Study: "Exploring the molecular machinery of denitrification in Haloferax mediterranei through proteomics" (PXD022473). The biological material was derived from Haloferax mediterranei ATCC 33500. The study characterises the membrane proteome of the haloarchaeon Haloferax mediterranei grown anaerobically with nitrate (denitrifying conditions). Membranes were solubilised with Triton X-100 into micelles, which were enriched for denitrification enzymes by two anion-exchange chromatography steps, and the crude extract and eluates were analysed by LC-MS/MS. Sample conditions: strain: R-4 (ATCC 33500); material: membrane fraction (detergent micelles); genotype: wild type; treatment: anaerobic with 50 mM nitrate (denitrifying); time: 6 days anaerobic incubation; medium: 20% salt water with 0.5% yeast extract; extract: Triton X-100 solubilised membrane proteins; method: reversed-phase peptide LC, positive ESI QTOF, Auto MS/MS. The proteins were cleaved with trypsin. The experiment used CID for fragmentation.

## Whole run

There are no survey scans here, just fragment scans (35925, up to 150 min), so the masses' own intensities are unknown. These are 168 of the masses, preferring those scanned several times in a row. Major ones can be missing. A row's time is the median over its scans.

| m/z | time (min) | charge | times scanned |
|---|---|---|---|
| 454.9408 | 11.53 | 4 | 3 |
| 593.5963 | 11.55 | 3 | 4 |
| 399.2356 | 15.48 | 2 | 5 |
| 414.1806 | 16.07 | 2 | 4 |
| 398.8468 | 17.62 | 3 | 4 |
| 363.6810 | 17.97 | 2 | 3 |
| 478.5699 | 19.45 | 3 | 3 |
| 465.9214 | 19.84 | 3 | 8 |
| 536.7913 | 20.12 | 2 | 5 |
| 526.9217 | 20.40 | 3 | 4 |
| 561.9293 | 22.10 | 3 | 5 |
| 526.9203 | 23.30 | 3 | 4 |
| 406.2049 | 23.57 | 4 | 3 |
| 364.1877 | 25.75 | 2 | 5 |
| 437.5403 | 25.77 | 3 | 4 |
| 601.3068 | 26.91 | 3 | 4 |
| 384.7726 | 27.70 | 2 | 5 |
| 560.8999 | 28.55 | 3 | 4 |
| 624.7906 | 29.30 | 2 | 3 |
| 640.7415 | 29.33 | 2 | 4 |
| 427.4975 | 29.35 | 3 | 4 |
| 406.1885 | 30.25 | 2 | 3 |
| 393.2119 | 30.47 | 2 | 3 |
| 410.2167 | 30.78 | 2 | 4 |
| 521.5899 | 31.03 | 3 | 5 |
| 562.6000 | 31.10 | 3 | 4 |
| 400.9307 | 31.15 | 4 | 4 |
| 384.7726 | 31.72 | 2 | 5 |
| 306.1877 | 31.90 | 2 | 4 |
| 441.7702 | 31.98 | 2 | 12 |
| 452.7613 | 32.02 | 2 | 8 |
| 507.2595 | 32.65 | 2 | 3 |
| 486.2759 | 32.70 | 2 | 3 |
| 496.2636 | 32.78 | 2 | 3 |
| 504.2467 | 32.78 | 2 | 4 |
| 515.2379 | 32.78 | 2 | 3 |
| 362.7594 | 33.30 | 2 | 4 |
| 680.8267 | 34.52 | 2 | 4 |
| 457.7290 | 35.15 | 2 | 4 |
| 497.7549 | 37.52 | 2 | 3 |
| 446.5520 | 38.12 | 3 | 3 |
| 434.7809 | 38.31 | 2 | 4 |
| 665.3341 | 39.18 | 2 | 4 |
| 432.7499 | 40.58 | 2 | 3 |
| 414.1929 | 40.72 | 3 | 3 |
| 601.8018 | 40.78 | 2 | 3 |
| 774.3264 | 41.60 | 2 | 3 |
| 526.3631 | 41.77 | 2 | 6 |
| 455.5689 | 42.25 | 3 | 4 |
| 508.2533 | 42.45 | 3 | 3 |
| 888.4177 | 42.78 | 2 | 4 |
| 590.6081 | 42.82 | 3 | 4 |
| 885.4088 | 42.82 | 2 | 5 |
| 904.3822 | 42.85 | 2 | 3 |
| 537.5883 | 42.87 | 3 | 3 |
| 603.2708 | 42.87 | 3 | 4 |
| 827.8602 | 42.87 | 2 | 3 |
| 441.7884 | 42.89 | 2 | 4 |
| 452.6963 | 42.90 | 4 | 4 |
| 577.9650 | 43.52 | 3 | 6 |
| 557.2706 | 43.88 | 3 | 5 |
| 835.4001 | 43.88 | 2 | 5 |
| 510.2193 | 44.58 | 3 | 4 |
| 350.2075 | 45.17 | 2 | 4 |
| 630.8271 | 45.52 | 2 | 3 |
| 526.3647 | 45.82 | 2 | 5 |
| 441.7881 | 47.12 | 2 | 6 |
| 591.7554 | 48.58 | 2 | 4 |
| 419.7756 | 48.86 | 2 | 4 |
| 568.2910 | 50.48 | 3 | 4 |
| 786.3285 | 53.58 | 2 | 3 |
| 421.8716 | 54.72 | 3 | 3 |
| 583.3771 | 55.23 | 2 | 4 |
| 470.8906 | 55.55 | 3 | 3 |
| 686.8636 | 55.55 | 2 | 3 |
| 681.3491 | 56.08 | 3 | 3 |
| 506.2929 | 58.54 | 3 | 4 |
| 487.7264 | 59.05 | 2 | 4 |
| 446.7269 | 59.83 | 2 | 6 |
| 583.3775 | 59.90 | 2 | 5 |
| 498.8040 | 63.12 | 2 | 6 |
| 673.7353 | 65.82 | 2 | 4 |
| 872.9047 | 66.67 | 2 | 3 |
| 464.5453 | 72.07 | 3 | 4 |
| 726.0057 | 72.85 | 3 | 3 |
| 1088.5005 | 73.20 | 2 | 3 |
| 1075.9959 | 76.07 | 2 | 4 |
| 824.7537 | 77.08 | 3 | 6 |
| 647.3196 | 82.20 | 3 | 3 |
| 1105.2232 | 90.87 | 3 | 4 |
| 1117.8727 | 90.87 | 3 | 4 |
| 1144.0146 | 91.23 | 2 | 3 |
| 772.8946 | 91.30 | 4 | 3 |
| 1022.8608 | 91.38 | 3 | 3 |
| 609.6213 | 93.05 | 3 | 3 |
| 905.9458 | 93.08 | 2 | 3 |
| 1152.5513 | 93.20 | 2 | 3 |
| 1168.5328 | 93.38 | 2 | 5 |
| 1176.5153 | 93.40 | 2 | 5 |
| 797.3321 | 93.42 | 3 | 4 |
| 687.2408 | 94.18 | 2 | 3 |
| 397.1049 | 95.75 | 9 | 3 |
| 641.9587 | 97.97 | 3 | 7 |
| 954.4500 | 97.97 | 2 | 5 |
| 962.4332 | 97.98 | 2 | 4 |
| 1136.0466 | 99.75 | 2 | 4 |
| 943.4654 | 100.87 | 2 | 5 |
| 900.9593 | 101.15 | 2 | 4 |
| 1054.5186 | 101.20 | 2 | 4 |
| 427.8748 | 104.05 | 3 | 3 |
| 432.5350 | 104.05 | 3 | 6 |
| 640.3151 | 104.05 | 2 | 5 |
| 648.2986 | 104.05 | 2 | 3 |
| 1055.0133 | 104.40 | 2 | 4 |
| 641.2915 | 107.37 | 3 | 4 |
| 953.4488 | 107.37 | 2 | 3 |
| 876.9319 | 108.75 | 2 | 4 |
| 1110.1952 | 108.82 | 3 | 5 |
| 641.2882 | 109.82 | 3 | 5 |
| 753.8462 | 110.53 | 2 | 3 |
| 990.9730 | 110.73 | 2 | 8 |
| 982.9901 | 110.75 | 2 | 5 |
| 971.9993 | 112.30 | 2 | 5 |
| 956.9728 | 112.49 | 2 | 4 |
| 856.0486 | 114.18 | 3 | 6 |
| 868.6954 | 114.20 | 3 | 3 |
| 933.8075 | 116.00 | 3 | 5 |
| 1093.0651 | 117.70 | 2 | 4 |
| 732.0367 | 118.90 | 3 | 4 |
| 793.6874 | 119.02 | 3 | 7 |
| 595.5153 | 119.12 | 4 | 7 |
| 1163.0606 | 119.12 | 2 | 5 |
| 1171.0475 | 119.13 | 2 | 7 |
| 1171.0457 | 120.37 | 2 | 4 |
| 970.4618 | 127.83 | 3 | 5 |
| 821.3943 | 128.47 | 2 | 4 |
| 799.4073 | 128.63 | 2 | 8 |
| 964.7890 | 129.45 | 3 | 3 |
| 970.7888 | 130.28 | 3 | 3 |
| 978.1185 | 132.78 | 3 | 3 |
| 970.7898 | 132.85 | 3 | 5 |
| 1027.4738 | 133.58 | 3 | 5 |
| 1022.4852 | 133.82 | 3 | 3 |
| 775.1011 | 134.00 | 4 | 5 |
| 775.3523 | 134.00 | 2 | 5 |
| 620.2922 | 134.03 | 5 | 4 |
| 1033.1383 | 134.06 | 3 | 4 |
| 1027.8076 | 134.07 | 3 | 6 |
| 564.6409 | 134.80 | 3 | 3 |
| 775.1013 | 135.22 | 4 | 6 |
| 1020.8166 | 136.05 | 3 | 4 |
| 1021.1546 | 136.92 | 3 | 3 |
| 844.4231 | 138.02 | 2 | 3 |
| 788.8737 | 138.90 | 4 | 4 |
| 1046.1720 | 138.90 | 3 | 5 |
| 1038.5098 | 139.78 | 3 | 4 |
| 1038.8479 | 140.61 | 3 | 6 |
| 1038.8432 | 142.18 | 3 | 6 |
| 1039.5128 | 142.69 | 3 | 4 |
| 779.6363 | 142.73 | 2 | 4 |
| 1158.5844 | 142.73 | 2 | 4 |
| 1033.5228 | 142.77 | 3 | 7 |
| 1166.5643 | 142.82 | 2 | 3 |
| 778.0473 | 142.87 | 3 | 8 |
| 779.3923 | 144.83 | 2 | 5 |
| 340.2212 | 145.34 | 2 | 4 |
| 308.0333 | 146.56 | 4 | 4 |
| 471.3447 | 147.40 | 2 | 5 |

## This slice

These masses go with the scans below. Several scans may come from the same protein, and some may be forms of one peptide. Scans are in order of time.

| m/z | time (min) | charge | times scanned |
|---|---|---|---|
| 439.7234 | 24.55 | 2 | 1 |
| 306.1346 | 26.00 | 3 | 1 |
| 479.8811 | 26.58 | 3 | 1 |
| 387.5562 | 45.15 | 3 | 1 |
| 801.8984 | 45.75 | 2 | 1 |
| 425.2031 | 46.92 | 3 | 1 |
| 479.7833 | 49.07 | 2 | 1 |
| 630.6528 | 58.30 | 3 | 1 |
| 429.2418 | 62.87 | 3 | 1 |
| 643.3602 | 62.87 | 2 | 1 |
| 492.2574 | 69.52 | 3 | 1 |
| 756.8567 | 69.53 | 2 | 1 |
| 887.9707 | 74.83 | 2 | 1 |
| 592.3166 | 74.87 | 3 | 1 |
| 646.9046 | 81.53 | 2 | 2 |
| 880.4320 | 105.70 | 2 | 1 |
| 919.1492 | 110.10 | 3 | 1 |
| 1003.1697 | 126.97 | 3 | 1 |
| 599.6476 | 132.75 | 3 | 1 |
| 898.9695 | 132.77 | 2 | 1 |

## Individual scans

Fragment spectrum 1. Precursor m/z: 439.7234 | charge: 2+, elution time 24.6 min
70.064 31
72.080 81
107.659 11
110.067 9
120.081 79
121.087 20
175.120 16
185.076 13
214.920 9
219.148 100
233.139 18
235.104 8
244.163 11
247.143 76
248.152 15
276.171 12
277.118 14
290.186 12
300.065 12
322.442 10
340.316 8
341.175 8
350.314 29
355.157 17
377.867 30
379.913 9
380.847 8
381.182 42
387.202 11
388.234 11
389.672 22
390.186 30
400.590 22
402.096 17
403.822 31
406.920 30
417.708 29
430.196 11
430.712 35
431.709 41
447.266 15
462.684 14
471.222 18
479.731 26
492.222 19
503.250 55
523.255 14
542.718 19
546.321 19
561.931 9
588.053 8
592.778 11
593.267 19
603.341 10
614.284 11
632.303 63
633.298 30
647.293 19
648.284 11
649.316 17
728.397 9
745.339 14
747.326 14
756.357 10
Matched peaks:
* 175.120 = y1 +R
* 388.234 = y4 +GVG
* 503.250 = y5 +D
* 632.303 = y6 +E
* 390.186 = y7++ +F
* 247.143 = b2 +VF
* 647.293 = b6
* 614.284 = y6-H2O
* 381.182 = y7-H2O++
* 219.148 = a2
* 430.712 = parent-H2O++
* 277.118 = internal FE
* 72.080 = imm V
* 120.081 = imm F
* 121.087 = imm F iso1
Ranked matches:
1. VFEDGVGR | very strong, 99%

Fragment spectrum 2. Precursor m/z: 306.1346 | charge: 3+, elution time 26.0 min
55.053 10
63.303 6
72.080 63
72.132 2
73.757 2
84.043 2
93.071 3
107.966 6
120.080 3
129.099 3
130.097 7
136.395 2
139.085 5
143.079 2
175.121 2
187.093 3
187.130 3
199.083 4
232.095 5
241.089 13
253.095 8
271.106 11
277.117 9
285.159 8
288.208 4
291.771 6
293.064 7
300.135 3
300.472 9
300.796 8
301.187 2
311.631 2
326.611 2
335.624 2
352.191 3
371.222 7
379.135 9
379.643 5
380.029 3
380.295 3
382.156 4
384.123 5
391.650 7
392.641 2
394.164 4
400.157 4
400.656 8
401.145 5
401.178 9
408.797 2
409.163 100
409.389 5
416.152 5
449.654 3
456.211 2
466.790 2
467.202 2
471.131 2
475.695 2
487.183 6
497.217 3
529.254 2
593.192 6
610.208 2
Matched peaks:
* 175.121 = y1 +R
* 271.106 = y5++
* 335.624 = y6++ +E
* 409.163 = y7++ +F
* 400.157 = y7-H2O++
* 277.117 = internal FE
* 72.080 = imm V
* 84.043 = imm E-H2O
* 120.080 = imm F
Ranked matches:
1. VFEDGVGR + a calcium ion in place of two protons (+37.947 Da) (site open) | weak, 60%

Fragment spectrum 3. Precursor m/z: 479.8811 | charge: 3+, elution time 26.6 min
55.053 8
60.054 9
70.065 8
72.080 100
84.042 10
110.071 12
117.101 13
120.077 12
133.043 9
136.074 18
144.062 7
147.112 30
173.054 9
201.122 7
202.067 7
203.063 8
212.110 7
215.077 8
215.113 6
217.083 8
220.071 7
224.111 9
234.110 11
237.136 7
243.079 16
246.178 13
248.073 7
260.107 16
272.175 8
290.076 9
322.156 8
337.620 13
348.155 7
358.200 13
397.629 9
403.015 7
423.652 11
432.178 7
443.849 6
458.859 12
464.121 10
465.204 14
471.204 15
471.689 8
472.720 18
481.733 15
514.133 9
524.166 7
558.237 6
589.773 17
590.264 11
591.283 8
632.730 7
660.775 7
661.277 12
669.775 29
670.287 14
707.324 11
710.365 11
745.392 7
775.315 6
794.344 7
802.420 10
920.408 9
Matched peaks:
* 147.112 = y1 +K
* 246.178 = y2 +V
* 745.392 = y6
* 802.420 = y7 +G
* 481.733 = y8++ +C(cam)
* 589.773 = y10++ +SE
* 669.775 = y11++ +C(cam)
* 260.107 = b2 +VC(cam)
* 472.720 = y8-H2O++
* 660.775 = y11-H2O++
* 661.277 = y11-NH3++
* 72.080 = imm V
* 110.071 = imm H
* 133.043 = imm C(cam)
Ranked matches:
1. VC(cam)SEC(cam)GTNFHVK | very strong, 99%

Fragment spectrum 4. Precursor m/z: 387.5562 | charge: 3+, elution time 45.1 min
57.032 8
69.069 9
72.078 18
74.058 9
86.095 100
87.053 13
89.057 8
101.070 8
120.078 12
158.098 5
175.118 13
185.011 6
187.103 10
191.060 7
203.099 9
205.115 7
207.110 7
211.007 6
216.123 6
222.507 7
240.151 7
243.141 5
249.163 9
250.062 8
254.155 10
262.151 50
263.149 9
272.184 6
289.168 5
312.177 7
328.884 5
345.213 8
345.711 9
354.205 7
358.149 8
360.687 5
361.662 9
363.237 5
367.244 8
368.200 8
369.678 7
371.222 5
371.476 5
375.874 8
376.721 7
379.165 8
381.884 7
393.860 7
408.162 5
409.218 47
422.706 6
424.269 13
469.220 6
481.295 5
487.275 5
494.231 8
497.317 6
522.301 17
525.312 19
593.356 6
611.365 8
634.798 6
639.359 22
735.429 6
Matched peaks:
* 175.118 = y1 +R
* 262.151 = y2 +S
* 409.218 = y3 +F
* 205.115 = y3++
* 522.301 = y4 +I
* 367.244 = b3 +RPI
* 424.269 = b4 +G
* 525.312 = b5 +T
* 639.359 = b6 +N
* 376.721 = b7++ +I
* 360.687 = y6-NH3++
* 254.155 = b5-H2O++
* 497.317 = a5
* 611.365 = a6
* 381.884 = parent-NH3+++
* 86.095 = imm L/I
* 120.078 = imm F
Ranked matches:
1. RPIGTNIFSR | very strong, 99%

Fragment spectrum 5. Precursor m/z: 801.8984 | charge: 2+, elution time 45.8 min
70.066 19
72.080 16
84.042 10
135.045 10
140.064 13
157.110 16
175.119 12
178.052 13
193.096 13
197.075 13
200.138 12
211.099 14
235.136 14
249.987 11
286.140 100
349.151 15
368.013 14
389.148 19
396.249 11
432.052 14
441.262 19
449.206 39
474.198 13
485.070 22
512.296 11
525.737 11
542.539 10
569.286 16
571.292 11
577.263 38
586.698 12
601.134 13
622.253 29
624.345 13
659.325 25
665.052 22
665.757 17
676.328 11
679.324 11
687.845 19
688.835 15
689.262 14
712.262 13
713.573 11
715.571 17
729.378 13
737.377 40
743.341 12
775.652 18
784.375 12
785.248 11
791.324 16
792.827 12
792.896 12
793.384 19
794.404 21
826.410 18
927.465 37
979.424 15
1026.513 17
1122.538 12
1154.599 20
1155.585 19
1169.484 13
Matched peaks:
* 175.119 = y1 +R
* 624.345 = y5
* 826.410 = y7 +SD
* 927.465 = y8 +T
* 1026.513 = y9 +V
* 1154.599 = y10 +Q
* 659.325 = y11++ +Y
* 687.845 = y12++ +G
* 737.377 = y13++ +V
* 286.140 = b3 +(ac)-SVG
* 449.206 = b4 +Y
* 577.263 = b5 +Q
* 676.328 = b6 +V
* 979.424 = b9 +TSD
* 679.324 = b12++ +HQL
* 157.110 = y1-H2O
* 569.286 = y10-NH3++
* 792.896 = parent-H2O++
* 793.384 = parent-NH3++
* 349.151 = internal GYQ
* 72.080 = imm V
Ranked matches:
1. (ac)-SVGYQVTSDHQLAR | very strong, 99%

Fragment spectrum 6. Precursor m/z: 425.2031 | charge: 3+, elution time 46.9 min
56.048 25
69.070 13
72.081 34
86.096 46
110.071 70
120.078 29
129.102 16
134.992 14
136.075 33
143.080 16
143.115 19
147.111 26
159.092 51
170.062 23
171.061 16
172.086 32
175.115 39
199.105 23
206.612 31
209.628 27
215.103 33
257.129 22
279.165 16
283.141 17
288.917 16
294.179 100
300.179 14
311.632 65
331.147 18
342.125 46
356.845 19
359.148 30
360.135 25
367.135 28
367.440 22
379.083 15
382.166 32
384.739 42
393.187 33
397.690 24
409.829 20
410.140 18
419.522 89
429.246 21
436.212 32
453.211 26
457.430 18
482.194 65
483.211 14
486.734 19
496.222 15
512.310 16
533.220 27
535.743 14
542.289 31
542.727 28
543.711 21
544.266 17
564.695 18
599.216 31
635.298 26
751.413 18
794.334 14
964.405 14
Matched peaks:
* 147.111 = y1 +K
* 294.179 = y2 +F
* 635.298 = y5 +PED
* 436.212 = y7++ +VH
* 486.734 = y8++ +T
* 544.266 = y9++ +D
* 129.102 = y1-H2O
* 535.743 = y9-NH3++
* 419.522 = parent-NH3+++
* 342.125 = internal PED
* 72.081 = imm V
* 110.071 = imm H
* 120.078 = imm F
* 159.092 = imm W
Ranked matches:
1. WDTVHPEDFK | very strong, 98%

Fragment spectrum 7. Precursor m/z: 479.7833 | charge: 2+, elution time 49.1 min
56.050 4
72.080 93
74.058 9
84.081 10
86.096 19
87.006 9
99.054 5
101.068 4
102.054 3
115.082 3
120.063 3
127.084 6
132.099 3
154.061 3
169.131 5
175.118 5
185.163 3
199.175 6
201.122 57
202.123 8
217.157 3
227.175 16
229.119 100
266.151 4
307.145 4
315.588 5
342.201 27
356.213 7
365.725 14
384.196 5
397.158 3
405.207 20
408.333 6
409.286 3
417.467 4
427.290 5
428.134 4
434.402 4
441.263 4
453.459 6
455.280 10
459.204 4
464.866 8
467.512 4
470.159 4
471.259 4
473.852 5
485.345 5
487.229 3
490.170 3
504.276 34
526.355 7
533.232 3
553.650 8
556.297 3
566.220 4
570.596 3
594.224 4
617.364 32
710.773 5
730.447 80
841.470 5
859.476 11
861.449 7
Matched peaks:
* 175.118 = y1 +R
* 405.207 = y3 +TE
* 504.276 = y4 +V
* 617.364 = y5 +L
* 730.447 = y6 +L
* 365.725 = y6++
* 859.476 = y7 +E
* 229.119 = b2 +VE
* 342.201 = b3 +L
* 455.280 = b4 +L
* 841.470 = y7-H2O
* 201.122 = a2
* 427.290 = a4
* 227.175 = internal LL
* 356.213 = internal ELL
* 72.080 = imm V
* 86.096 = imm L/I
* 102.054 = imm E
Ranked matches:
1. VELLVTER | strong, 95%

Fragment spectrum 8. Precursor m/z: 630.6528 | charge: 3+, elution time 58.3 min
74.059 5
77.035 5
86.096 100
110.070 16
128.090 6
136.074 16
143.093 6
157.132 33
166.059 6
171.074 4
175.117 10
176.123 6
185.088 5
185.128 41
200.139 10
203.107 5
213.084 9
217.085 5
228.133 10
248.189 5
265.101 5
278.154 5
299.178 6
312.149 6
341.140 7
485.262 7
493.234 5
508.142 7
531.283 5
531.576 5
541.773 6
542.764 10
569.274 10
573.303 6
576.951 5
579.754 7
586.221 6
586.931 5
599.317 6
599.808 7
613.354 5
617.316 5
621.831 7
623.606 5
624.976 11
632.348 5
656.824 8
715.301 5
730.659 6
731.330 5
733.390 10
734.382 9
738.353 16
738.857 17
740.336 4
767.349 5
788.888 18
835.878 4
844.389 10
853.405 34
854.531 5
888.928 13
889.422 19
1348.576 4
Matched peaks:
* 175.117 = y1 +R
* 531.283 = y5
* 632.348 = y6 +T
* 733.390 = y7 +T
* 485.262 = y9++ +HV
* 542.764 = y10++ +D
* 599.317 = y11++ +I
* 656.824 = y12++ +D
* 738.353 = y13++ +Y
* 788.888 = y14++ +T
* 853.405 = y15++ +E
* 569.274 = y15+++
* 888.928 = y16++ +A
* 185.128 = b2 +LA
* 844.389 = y15-H2O++
* 157.132 = a2
* 624.976 = parent-NH3+++
* 74.059 = imm T
* 86.096 = imm L/I
* 110.070 = imm H
* 136.074 = imm Y
* 738.857 = y13++ iso1
Ranked matches:
1. LAETYDIDHVTTGDALR | strong, 90%

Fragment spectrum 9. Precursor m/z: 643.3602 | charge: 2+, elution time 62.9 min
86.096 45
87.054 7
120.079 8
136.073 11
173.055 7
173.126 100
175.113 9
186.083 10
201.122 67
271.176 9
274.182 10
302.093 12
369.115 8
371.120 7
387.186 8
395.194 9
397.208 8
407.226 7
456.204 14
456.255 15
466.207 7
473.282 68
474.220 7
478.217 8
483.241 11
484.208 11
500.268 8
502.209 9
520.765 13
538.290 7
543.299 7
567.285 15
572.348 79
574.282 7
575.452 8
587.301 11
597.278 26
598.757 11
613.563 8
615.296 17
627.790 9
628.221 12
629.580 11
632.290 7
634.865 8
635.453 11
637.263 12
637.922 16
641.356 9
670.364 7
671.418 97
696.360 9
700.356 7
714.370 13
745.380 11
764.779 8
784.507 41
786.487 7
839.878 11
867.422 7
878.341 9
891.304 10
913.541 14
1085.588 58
Matched peaks:
* 473.282 = y4
* 572.348 = y5 +V
* 671.418 = y6 +V
* 784.507 = y7 +I
* 913.541 = y8 +E
* 1085.588 = y10 +GD
* 543.299 = y10++
* 201.122 = b2 +SI
* 502.209 = b5 +GDE
* 615.296 = b6 +I
* 714.370 = b7 +V
* 271.176 = y2-NH3
* 456.255 = y4-NH3
* 484.208 = b5-H2O
* 597.278 = b6-H2O
* 696.360 = b7-H2O
* 173.126 = a2
* 474.220 = a5
* 587.301 = a6
* 173.055 = internal GD
* 86.096 = imm L/I
Ranked matches:
1. SIGDEIVVGQIR | very strong, 99%

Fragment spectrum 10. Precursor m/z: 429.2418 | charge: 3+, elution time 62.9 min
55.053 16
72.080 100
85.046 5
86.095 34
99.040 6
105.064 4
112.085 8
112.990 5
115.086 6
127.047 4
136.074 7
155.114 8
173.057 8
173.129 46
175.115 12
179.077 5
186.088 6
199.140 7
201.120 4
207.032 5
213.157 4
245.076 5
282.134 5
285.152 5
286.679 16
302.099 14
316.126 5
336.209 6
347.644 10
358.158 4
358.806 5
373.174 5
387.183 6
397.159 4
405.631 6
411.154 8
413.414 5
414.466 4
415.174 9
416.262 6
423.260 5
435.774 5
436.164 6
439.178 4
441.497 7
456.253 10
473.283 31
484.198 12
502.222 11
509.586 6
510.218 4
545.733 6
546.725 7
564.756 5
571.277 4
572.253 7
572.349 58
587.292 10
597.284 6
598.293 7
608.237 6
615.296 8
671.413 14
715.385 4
Same neutral mass as scan 9, in a different charge state and at about the same time. The peaks in common include that scan's b2, b5, b6, y4, y5 and y6.
Matched peaks:
* 416.262 = y3 +QIR
* 473.283 = y4 +G
* 572.349 = y5 +V
* 286.679 = y5++
* 671.413 = y6 +V
* 336.209 = y6++
* 201.120 = b2 +SI
* 373.174 = b4 +GD
* 502.222 = b5 +E
* 615.296 = b6 +I
* 456.253 = y4-NH3
* 484.198 = b5-H2O
* 597.284 = b6-H2O
* 173.129 = a2
* 173.057 = internal GD
* 186.088 = internal GQ
* 213.157 = internal IV
* 245.076 = internal DE
* 302.099 = internal GDE
* 358.158 = internal DEI
* 72.080 = imm V
* 86.095 = imm L/I
Ranked matches:
1. SIGDEIVVGQIR | very strong, 99%

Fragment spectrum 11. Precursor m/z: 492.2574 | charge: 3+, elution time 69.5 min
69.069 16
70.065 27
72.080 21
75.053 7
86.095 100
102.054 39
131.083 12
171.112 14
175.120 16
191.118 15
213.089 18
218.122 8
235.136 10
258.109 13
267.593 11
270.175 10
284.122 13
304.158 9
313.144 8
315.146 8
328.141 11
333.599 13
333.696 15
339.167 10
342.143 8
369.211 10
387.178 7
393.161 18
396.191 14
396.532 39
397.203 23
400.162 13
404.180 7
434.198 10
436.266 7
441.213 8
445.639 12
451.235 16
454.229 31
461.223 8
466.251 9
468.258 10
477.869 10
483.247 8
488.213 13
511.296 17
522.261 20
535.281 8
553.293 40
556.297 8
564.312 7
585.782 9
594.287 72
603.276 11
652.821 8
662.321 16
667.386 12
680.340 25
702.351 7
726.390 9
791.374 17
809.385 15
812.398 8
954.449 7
Matched peaks:
* 175.120 = y1 +R
* 304.158 = y2 +E
* 451.235 = y3 +F
* 522.261 = y4 +A
* 680.340 = y6 +GT
* 809.385 = y7 +E
* 652.821 = y12++
* 171.112 = b2 +IG
* 553.293 = b6
* 434.198 = y3-NH3
* 662.321 = y6-H2O
* 791.374 = y7-H2O
* 396.191 = y7-H2O++
* 594.287 = y11-H2O++
* 535.281 = b6-H2O
* 284.122 = internal PDA
* 70.065 = imm P
* 72.080 = imm V
* 86.095 = imm L/I
* 102.054 = imm E
Ranked matches:
1. IGVPDAIEGTAFER | very strong, 99%

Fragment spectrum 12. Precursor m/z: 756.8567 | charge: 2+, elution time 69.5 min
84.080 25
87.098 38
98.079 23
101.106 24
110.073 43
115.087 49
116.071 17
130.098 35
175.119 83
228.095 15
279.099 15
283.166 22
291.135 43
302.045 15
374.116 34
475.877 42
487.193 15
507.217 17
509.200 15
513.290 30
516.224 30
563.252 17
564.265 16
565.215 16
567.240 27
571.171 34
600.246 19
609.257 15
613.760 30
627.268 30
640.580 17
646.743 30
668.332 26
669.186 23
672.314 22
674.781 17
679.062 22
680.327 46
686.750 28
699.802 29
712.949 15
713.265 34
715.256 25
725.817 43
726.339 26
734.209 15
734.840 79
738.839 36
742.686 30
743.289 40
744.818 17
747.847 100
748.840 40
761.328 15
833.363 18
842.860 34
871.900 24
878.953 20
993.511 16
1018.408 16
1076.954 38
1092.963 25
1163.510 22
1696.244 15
Matched peaks: no ion series assigned
Ranked matches: no reliable match

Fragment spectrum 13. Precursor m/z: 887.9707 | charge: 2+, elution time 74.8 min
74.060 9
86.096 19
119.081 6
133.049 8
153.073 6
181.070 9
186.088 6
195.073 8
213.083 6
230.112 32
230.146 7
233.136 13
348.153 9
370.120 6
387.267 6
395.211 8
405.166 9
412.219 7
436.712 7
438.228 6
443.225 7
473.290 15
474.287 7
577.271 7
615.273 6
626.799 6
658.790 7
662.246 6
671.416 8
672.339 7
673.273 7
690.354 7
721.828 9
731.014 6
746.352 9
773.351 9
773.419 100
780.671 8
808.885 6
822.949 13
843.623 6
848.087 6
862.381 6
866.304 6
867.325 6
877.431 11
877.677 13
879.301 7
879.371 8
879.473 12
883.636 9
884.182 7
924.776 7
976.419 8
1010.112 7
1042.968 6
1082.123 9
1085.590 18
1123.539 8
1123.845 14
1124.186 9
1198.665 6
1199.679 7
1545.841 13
Against scan 9, this peptide measures about 489.22 Da heavier. Recurring here: that scan's y4, y6 and y10. Moved by the same mass: that scan's b2 to 690.354 (b6 here).
Matched peaks:
* 473.290 = y4
* 671.416 = y6 +VV
* 1085.590 = y10
* 1198.665 = y11 +I
* 1545.841 = y14 +PYS
* 773.419 = y14++
* 230.112 = b2 +TQ
* 577.271 = b5 +PYS
* 690.354 = b6 +I
* 862.381 = b8 +GD
* 213.083 = b2-NH3
* 672.339 = b6-H2O
* 74.060 = a1
* 879.473 = parent-NH3++
* 186.088 = internal GQ
* 348.153 = internal PYS
* 86.096 = imm L/I
* 1199.679 = y11 iso1
Ranked matches:
1. TQPYSIGDEIVVGQIR | moderate, 70%

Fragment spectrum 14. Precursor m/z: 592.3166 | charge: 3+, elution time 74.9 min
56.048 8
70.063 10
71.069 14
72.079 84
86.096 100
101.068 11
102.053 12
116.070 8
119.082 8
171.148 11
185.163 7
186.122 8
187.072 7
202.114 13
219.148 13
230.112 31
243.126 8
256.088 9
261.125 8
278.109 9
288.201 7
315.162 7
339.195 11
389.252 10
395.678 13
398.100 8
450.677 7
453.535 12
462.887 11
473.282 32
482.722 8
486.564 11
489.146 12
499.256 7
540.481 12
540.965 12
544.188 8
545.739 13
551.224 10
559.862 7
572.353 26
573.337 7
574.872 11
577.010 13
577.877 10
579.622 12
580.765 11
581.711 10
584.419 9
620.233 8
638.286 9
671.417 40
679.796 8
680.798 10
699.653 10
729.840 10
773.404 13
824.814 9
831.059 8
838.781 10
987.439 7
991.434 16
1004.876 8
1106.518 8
Relative to scan 9, this peptide measures about 489.22 Da heavier. Recurring here: that scan's y4, y5 and y6. Moved by the same mass: that scan's b5 to 991.434 (b9 here).
Matched peaks:
* 288.201 = y2 +IR
* 473.282 = y4 +GQ
* 572.353 = y5 +V
* 671.417 = y6 +V
* 773.404 = y14++
* 230.112 = b2 +TQ
* 991.434 = b9
* 70.063 = imm P
* 72.079 = imm V
* 86.096 = imm L/I
* 102.053 = imm E
Ranked matches:
1. TQPYSIGDEIVVGQIR | strong, 90%

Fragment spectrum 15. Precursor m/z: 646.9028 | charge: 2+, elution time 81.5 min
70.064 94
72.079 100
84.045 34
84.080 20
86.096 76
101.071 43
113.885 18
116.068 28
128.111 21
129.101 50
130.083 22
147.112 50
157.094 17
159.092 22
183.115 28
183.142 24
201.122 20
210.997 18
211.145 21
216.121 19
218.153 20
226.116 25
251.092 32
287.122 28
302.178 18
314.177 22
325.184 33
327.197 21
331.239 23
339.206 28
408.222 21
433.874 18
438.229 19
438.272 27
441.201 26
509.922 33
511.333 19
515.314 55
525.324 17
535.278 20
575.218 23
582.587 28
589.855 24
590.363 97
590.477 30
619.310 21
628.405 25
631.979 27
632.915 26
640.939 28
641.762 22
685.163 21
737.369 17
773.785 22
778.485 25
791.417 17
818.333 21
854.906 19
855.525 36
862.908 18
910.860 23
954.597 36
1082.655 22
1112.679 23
Matched peaks:
* 147.112 = y1 +K
* 218.153 = y2 +A
* 331.239 = y3 +L
* 515.314 = y5 +PS
* 628.405 = y6 +I
* 855.525 = y8 +NI
* 954.597 = y9 +V
* 1082.655 = y10 +Q
* 590.363 = y11++ +P
* 211.145 = b2 +LP
* 339.206 = b3 +Q
* 438.272 = b4 +V
* 778.485 = b7 +NII
* 201.122 = y2-NH3
* 535.278 = b5-NH3
* 70.064 = imm P
* 72.079 = imm V
* 84.045 = imm Q-NH3
* 84.080 = imm K-NH3
* 86.096 = imm L/I
* 101.071 = imm Q
Ranked matches:
1. LPQVNIIPSLAK | very strong, 99%

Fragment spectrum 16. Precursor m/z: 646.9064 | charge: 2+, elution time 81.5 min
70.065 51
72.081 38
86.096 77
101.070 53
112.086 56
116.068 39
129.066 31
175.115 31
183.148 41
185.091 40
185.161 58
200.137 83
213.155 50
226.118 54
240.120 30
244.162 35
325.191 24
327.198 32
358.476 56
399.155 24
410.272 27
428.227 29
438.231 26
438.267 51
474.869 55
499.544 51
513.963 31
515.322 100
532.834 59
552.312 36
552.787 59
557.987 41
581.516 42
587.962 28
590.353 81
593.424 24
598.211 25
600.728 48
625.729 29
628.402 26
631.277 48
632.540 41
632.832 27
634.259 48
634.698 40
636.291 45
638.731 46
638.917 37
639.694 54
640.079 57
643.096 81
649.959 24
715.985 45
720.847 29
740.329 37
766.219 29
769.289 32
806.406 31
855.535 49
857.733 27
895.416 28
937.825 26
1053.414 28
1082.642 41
Same precursor as scan 15 and at about the same time. Recurring here: that scan's b4, y5, y6, y8, y10 and y11++.
Matched peaks:
* 515.322 = y5
* 628.402 = y6 +I
* 855.535 = y8 +NI
* 1082.642 = y10 +QV
* 590.353 = y11++ +P
* 438.267 = b4
* 552.312 = b5 +N
* 200.137 = y2-H2O
* 532.834 = y10-H2O++
* 183.148 = a2
* 410.272 = a4
* 70.065 = imm P
* 72.081 = imm V
* 86.096 = imm L/I
* 101.070 = imm Q
Ranked matches:
1. LPQVNIIPSLAK | very strong, 98%

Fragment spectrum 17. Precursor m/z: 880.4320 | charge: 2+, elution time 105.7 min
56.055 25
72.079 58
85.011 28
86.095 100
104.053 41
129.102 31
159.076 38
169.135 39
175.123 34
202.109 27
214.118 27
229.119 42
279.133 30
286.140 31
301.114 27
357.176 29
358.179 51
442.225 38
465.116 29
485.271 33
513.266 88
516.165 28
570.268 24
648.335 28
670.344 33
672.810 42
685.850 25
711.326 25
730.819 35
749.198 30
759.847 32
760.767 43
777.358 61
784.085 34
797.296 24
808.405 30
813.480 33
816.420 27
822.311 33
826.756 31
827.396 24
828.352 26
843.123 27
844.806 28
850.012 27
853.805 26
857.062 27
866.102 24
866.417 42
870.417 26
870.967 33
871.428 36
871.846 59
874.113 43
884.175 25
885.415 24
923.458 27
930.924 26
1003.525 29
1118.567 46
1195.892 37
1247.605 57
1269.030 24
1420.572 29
Matched peaks:
* 777.358 = y7
* 1003.525 = y9 +LL
* 1118.567 = y10 +D
* 1247.605 = y11 +E
* 759.847 = y14++ +DGV
* 357.176 = b4
* 513.266 = b6 +GV
* 870.417 = b9 +EDL
* 129.102 = y1-H2O
* 485.271 = a6
* 871.428 = parent-H2O++
* 286.140 = internal GLD
* 72.079 = imm V
* 86.095 = imm L/I
Ranked matches:
1. AGLDGVEDLLESIDADK | very strong, 99%

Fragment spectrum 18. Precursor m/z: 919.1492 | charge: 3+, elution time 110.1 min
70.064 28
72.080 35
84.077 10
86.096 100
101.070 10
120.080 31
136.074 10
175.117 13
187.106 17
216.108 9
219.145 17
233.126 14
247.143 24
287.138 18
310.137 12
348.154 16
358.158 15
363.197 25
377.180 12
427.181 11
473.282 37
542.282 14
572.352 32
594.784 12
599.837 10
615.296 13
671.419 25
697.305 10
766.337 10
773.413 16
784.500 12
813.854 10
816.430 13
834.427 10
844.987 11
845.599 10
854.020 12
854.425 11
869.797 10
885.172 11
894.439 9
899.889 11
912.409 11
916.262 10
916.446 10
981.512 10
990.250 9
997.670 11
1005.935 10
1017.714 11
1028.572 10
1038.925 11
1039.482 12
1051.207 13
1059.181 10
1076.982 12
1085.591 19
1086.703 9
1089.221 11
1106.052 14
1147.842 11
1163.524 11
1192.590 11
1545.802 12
Against scan 14, the neutral mass is about 980.50 Da heavier. Shared peaks include that scan's y4, y5, y6 and y14++.
Matched peaks:
* 175.117 = y1 +R
* 473.282 = y4 +GQI
* 572.352 = y5 +V
* 671.419 = y6 +V
* 784.500 = y7 +I
* 1028.572 = y9 +DE
* 1085.591 = y10 +G
* 599.837 = y11++ +I
* 1545.802 = y14 +PYS
* 773.413 = y14++
* 287.138 = b4
* 834.427 = b9
* 981.512 = b10 +F
* 816.430 = b9-H2O
* 1192.590 = b12-H2O
* 348.154 = internal PYS
* 358.158 = internal DEI
* 377.180 = internal FTQ
* 70.064 = imm P
* 72.080 = imm V
* 86.096 = imm L/I
* 101.070 = imm Q
* 120.080 = imm F
* 136.074 = imm Y
Ranked matches:
1. SGAAGTYLLFTQPYSIGDEIVVGQIR | strong, 90%

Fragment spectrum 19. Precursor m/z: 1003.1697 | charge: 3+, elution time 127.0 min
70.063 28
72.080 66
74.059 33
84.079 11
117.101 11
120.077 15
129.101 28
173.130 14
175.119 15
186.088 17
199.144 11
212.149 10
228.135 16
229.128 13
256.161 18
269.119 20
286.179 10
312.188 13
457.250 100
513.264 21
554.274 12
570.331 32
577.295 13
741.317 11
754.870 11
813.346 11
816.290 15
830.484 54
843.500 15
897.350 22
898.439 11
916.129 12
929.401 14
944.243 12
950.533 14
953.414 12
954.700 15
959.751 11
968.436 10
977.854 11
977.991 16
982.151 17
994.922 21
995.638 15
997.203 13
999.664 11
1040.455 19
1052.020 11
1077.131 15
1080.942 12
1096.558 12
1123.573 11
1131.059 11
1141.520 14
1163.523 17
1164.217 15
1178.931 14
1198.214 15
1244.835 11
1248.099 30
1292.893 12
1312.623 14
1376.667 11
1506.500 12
Matched peaks:
* 175.119 = y1 +R
* 457.250 = y4 +PNA
* 229.128 = y4++
* 570.331 = y5 +I
* 830.484 = y7 +FI
* 977.991 = y17++
* 1248.099 = y21++
* 1312.623 = y22++ +E
* 1376.667 = y23++ +Q
* 256.161 = b3 +GVV
* 513.264 = b5 +QE
* 129.101 = a2
* 70.063 = imm P
* 72.080 = imm V
* 74.059 = imm T
Ranked matches:
1. GVVQEFDMFVTHVESEDEVFIIPNAR | strong, 90%

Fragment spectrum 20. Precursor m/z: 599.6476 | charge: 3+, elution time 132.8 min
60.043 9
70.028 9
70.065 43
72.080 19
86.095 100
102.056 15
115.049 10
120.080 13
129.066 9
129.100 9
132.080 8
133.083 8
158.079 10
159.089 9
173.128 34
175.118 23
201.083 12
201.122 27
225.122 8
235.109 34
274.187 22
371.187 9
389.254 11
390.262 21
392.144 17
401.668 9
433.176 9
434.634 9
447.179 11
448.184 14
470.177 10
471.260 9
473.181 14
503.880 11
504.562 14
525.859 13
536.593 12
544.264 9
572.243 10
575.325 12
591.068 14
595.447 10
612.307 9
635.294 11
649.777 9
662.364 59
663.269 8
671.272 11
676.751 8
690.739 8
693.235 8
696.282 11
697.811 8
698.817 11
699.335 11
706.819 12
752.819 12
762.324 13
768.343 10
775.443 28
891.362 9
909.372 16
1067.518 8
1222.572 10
Matched peaks:
* 175.118 = y1 +R
* 389.254 = y3 +LT
* 575.325 = y4 +W
* 662.364 = y5 +S
* 775.443 = y6 +I
* 392.144 = b3 +DFE
* 909.372 = b8
* 1222.572 = b11 +IIS
* 663.269 = b6-H2O
* 762.324 = b7-H2O
* 891.362 = b8-H2O
* 235.109 = a2
* 60.043 = imm S
* 72.080 = imm V
* 86.095 = imm L/I
* 120.080 = imm F
Ranked matches:
1. DFETSTVEIISWLTR | strong, 90%

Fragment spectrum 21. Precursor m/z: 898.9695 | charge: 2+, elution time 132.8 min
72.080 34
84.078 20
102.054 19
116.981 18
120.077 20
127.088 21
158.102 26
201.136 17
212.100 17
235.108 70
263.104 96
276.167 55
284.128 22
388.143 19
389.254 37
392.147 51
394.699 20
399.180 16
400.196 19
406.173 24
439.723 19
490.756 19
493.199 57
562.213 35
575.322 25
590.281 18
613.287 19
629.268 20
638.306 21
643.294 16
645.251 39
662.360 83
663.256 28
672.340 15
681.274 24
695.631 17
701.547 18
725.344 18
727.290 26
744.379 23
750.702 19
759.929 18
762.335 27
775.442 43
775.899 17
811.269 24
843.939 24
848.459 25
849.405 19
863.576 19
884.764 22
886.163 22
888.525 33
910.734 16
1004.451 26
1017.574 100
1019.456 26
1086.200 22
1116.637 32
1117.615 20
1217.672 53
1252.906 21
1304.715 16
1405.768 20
The same neutral mass as scan 20, at another charge and at about the same time. Recurring here: scan 20's b3, y3, y4, y5 and y6.
Matched peaks:
* 276.167 = y2 +TR
* 389.254 = y3 +L
* 575.322 = y4 +W
* 662.360 = y5 +S
* 775.442 = y6 +I
* 888.525 = y7 +I
* 1017.574 = y8 +E
* 1116.637 = y9 +V
* 1217.672 = y10 +T
* 1304.715 = y11 +S
* 1405.768 = y12 +T
* 263.104 = b2 +DF
* 392.147 = b3 +E
* 493.199 = b4 +T
* 681.274 = b6 +ST
* 562.213 = b5-H2O
* 663.256 = b6-H2O
* 762.335 = b7-H2O
* 1004.451 = b9-H2O
* 235.108 = a2
* 72.080 = imm V
* 102.054 = imm E
Ranked matches:
1. DFETSTVEIISWLTR | strong, 90%

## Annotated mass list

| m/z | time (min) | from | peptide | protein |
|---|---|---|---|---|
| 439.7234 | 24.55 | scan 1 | VFEDGVGR | mscS |
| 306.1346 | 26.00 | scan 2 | VFEDGVGR plus a calcium ion in place of two protons (+37.947 Da), site not determined (uncertain) | mscS, if the peptide is right |
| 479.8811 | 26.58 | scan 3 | VC(cam)SEC(cam)GTNFHVK | adk |
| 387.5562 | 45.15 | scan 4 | RPIGTNIFSR | Sulfatase N-terminal domain-containing protein (M0IST6) |
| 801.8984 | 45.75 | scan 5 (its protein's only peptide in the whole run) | (ac)-SVGYQVTSDHQLAR | Ferritin-like domain-containing protein (I3R2U2) (rests on one peptide) |
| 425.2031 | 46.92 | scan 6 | WDTVHPEDFK | Sulfatase N-terminal domain-containing protein (M0IST6) |
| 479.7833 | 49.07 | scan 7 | VELLVTER | mscS |
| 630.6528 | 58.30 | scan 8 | LAETYDIDHVTTGDALR | adk |
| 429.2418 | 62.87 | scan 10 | SIGDEIVVGQIR | mscS |
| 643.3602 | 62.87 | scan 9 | SIGDEIVVGQIR | mscS |
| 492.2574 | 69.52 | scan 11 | IGVPDAIEGTAFER | mscS |
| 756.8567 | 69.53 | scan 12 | unknown | - |
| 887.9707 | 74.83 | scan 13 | TQPYSIGDEIVVGQIR (uncertain) | mscS, if the peptide is right |
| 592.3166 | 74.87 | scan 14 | TQPYSIGDEIVVGQIR | mscS |
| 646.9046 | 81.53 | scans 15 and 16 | LPQVNIIPSLAK | mscS |
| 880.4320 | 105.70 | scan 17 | AGLDGVEDLLESIDADK | Sulfatase N-terminal domain-containing protein (M0IST6) |
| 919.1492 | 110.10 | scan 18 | SGAAGTYLLFTQPYSIGDEIVVGQIR | mscS |
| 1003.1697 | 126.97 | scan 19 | GVVQEFDMFVTHVESEDEVFIIPNAR | mscS |
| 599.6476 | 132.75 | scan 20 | DFETSTVEIISWLTR | mscS |
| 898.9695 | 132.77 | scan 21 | DFETSTVEIISWLTR | mscS |

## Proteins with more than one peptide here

- Scans 1, 7, 9, 10, 11, 14, 15, 16, 18, 19, 20 and 21: 9 peptides of Mechanosensitive ion channel (mscS, I3R5E9). These scans cover residues 69-82, 86-100, 151-158, 164-175 and 222-281 of its 283 residues. Scans 2 and 13 may belong here too.
- Scans 3 and 8: 2 peptides of Adenylate kinase (adk, M0ISQ8). These scans cover residues 26-42 and 126-137 of its 212 residues.
- Scans 4, 6 and 17: 3 peptides of Sulfatase N-terminal domain-containing protein (C439_12554, M0IST6). These scans cover residues 23-32, 121-130 and 222-238 of its 309 residues.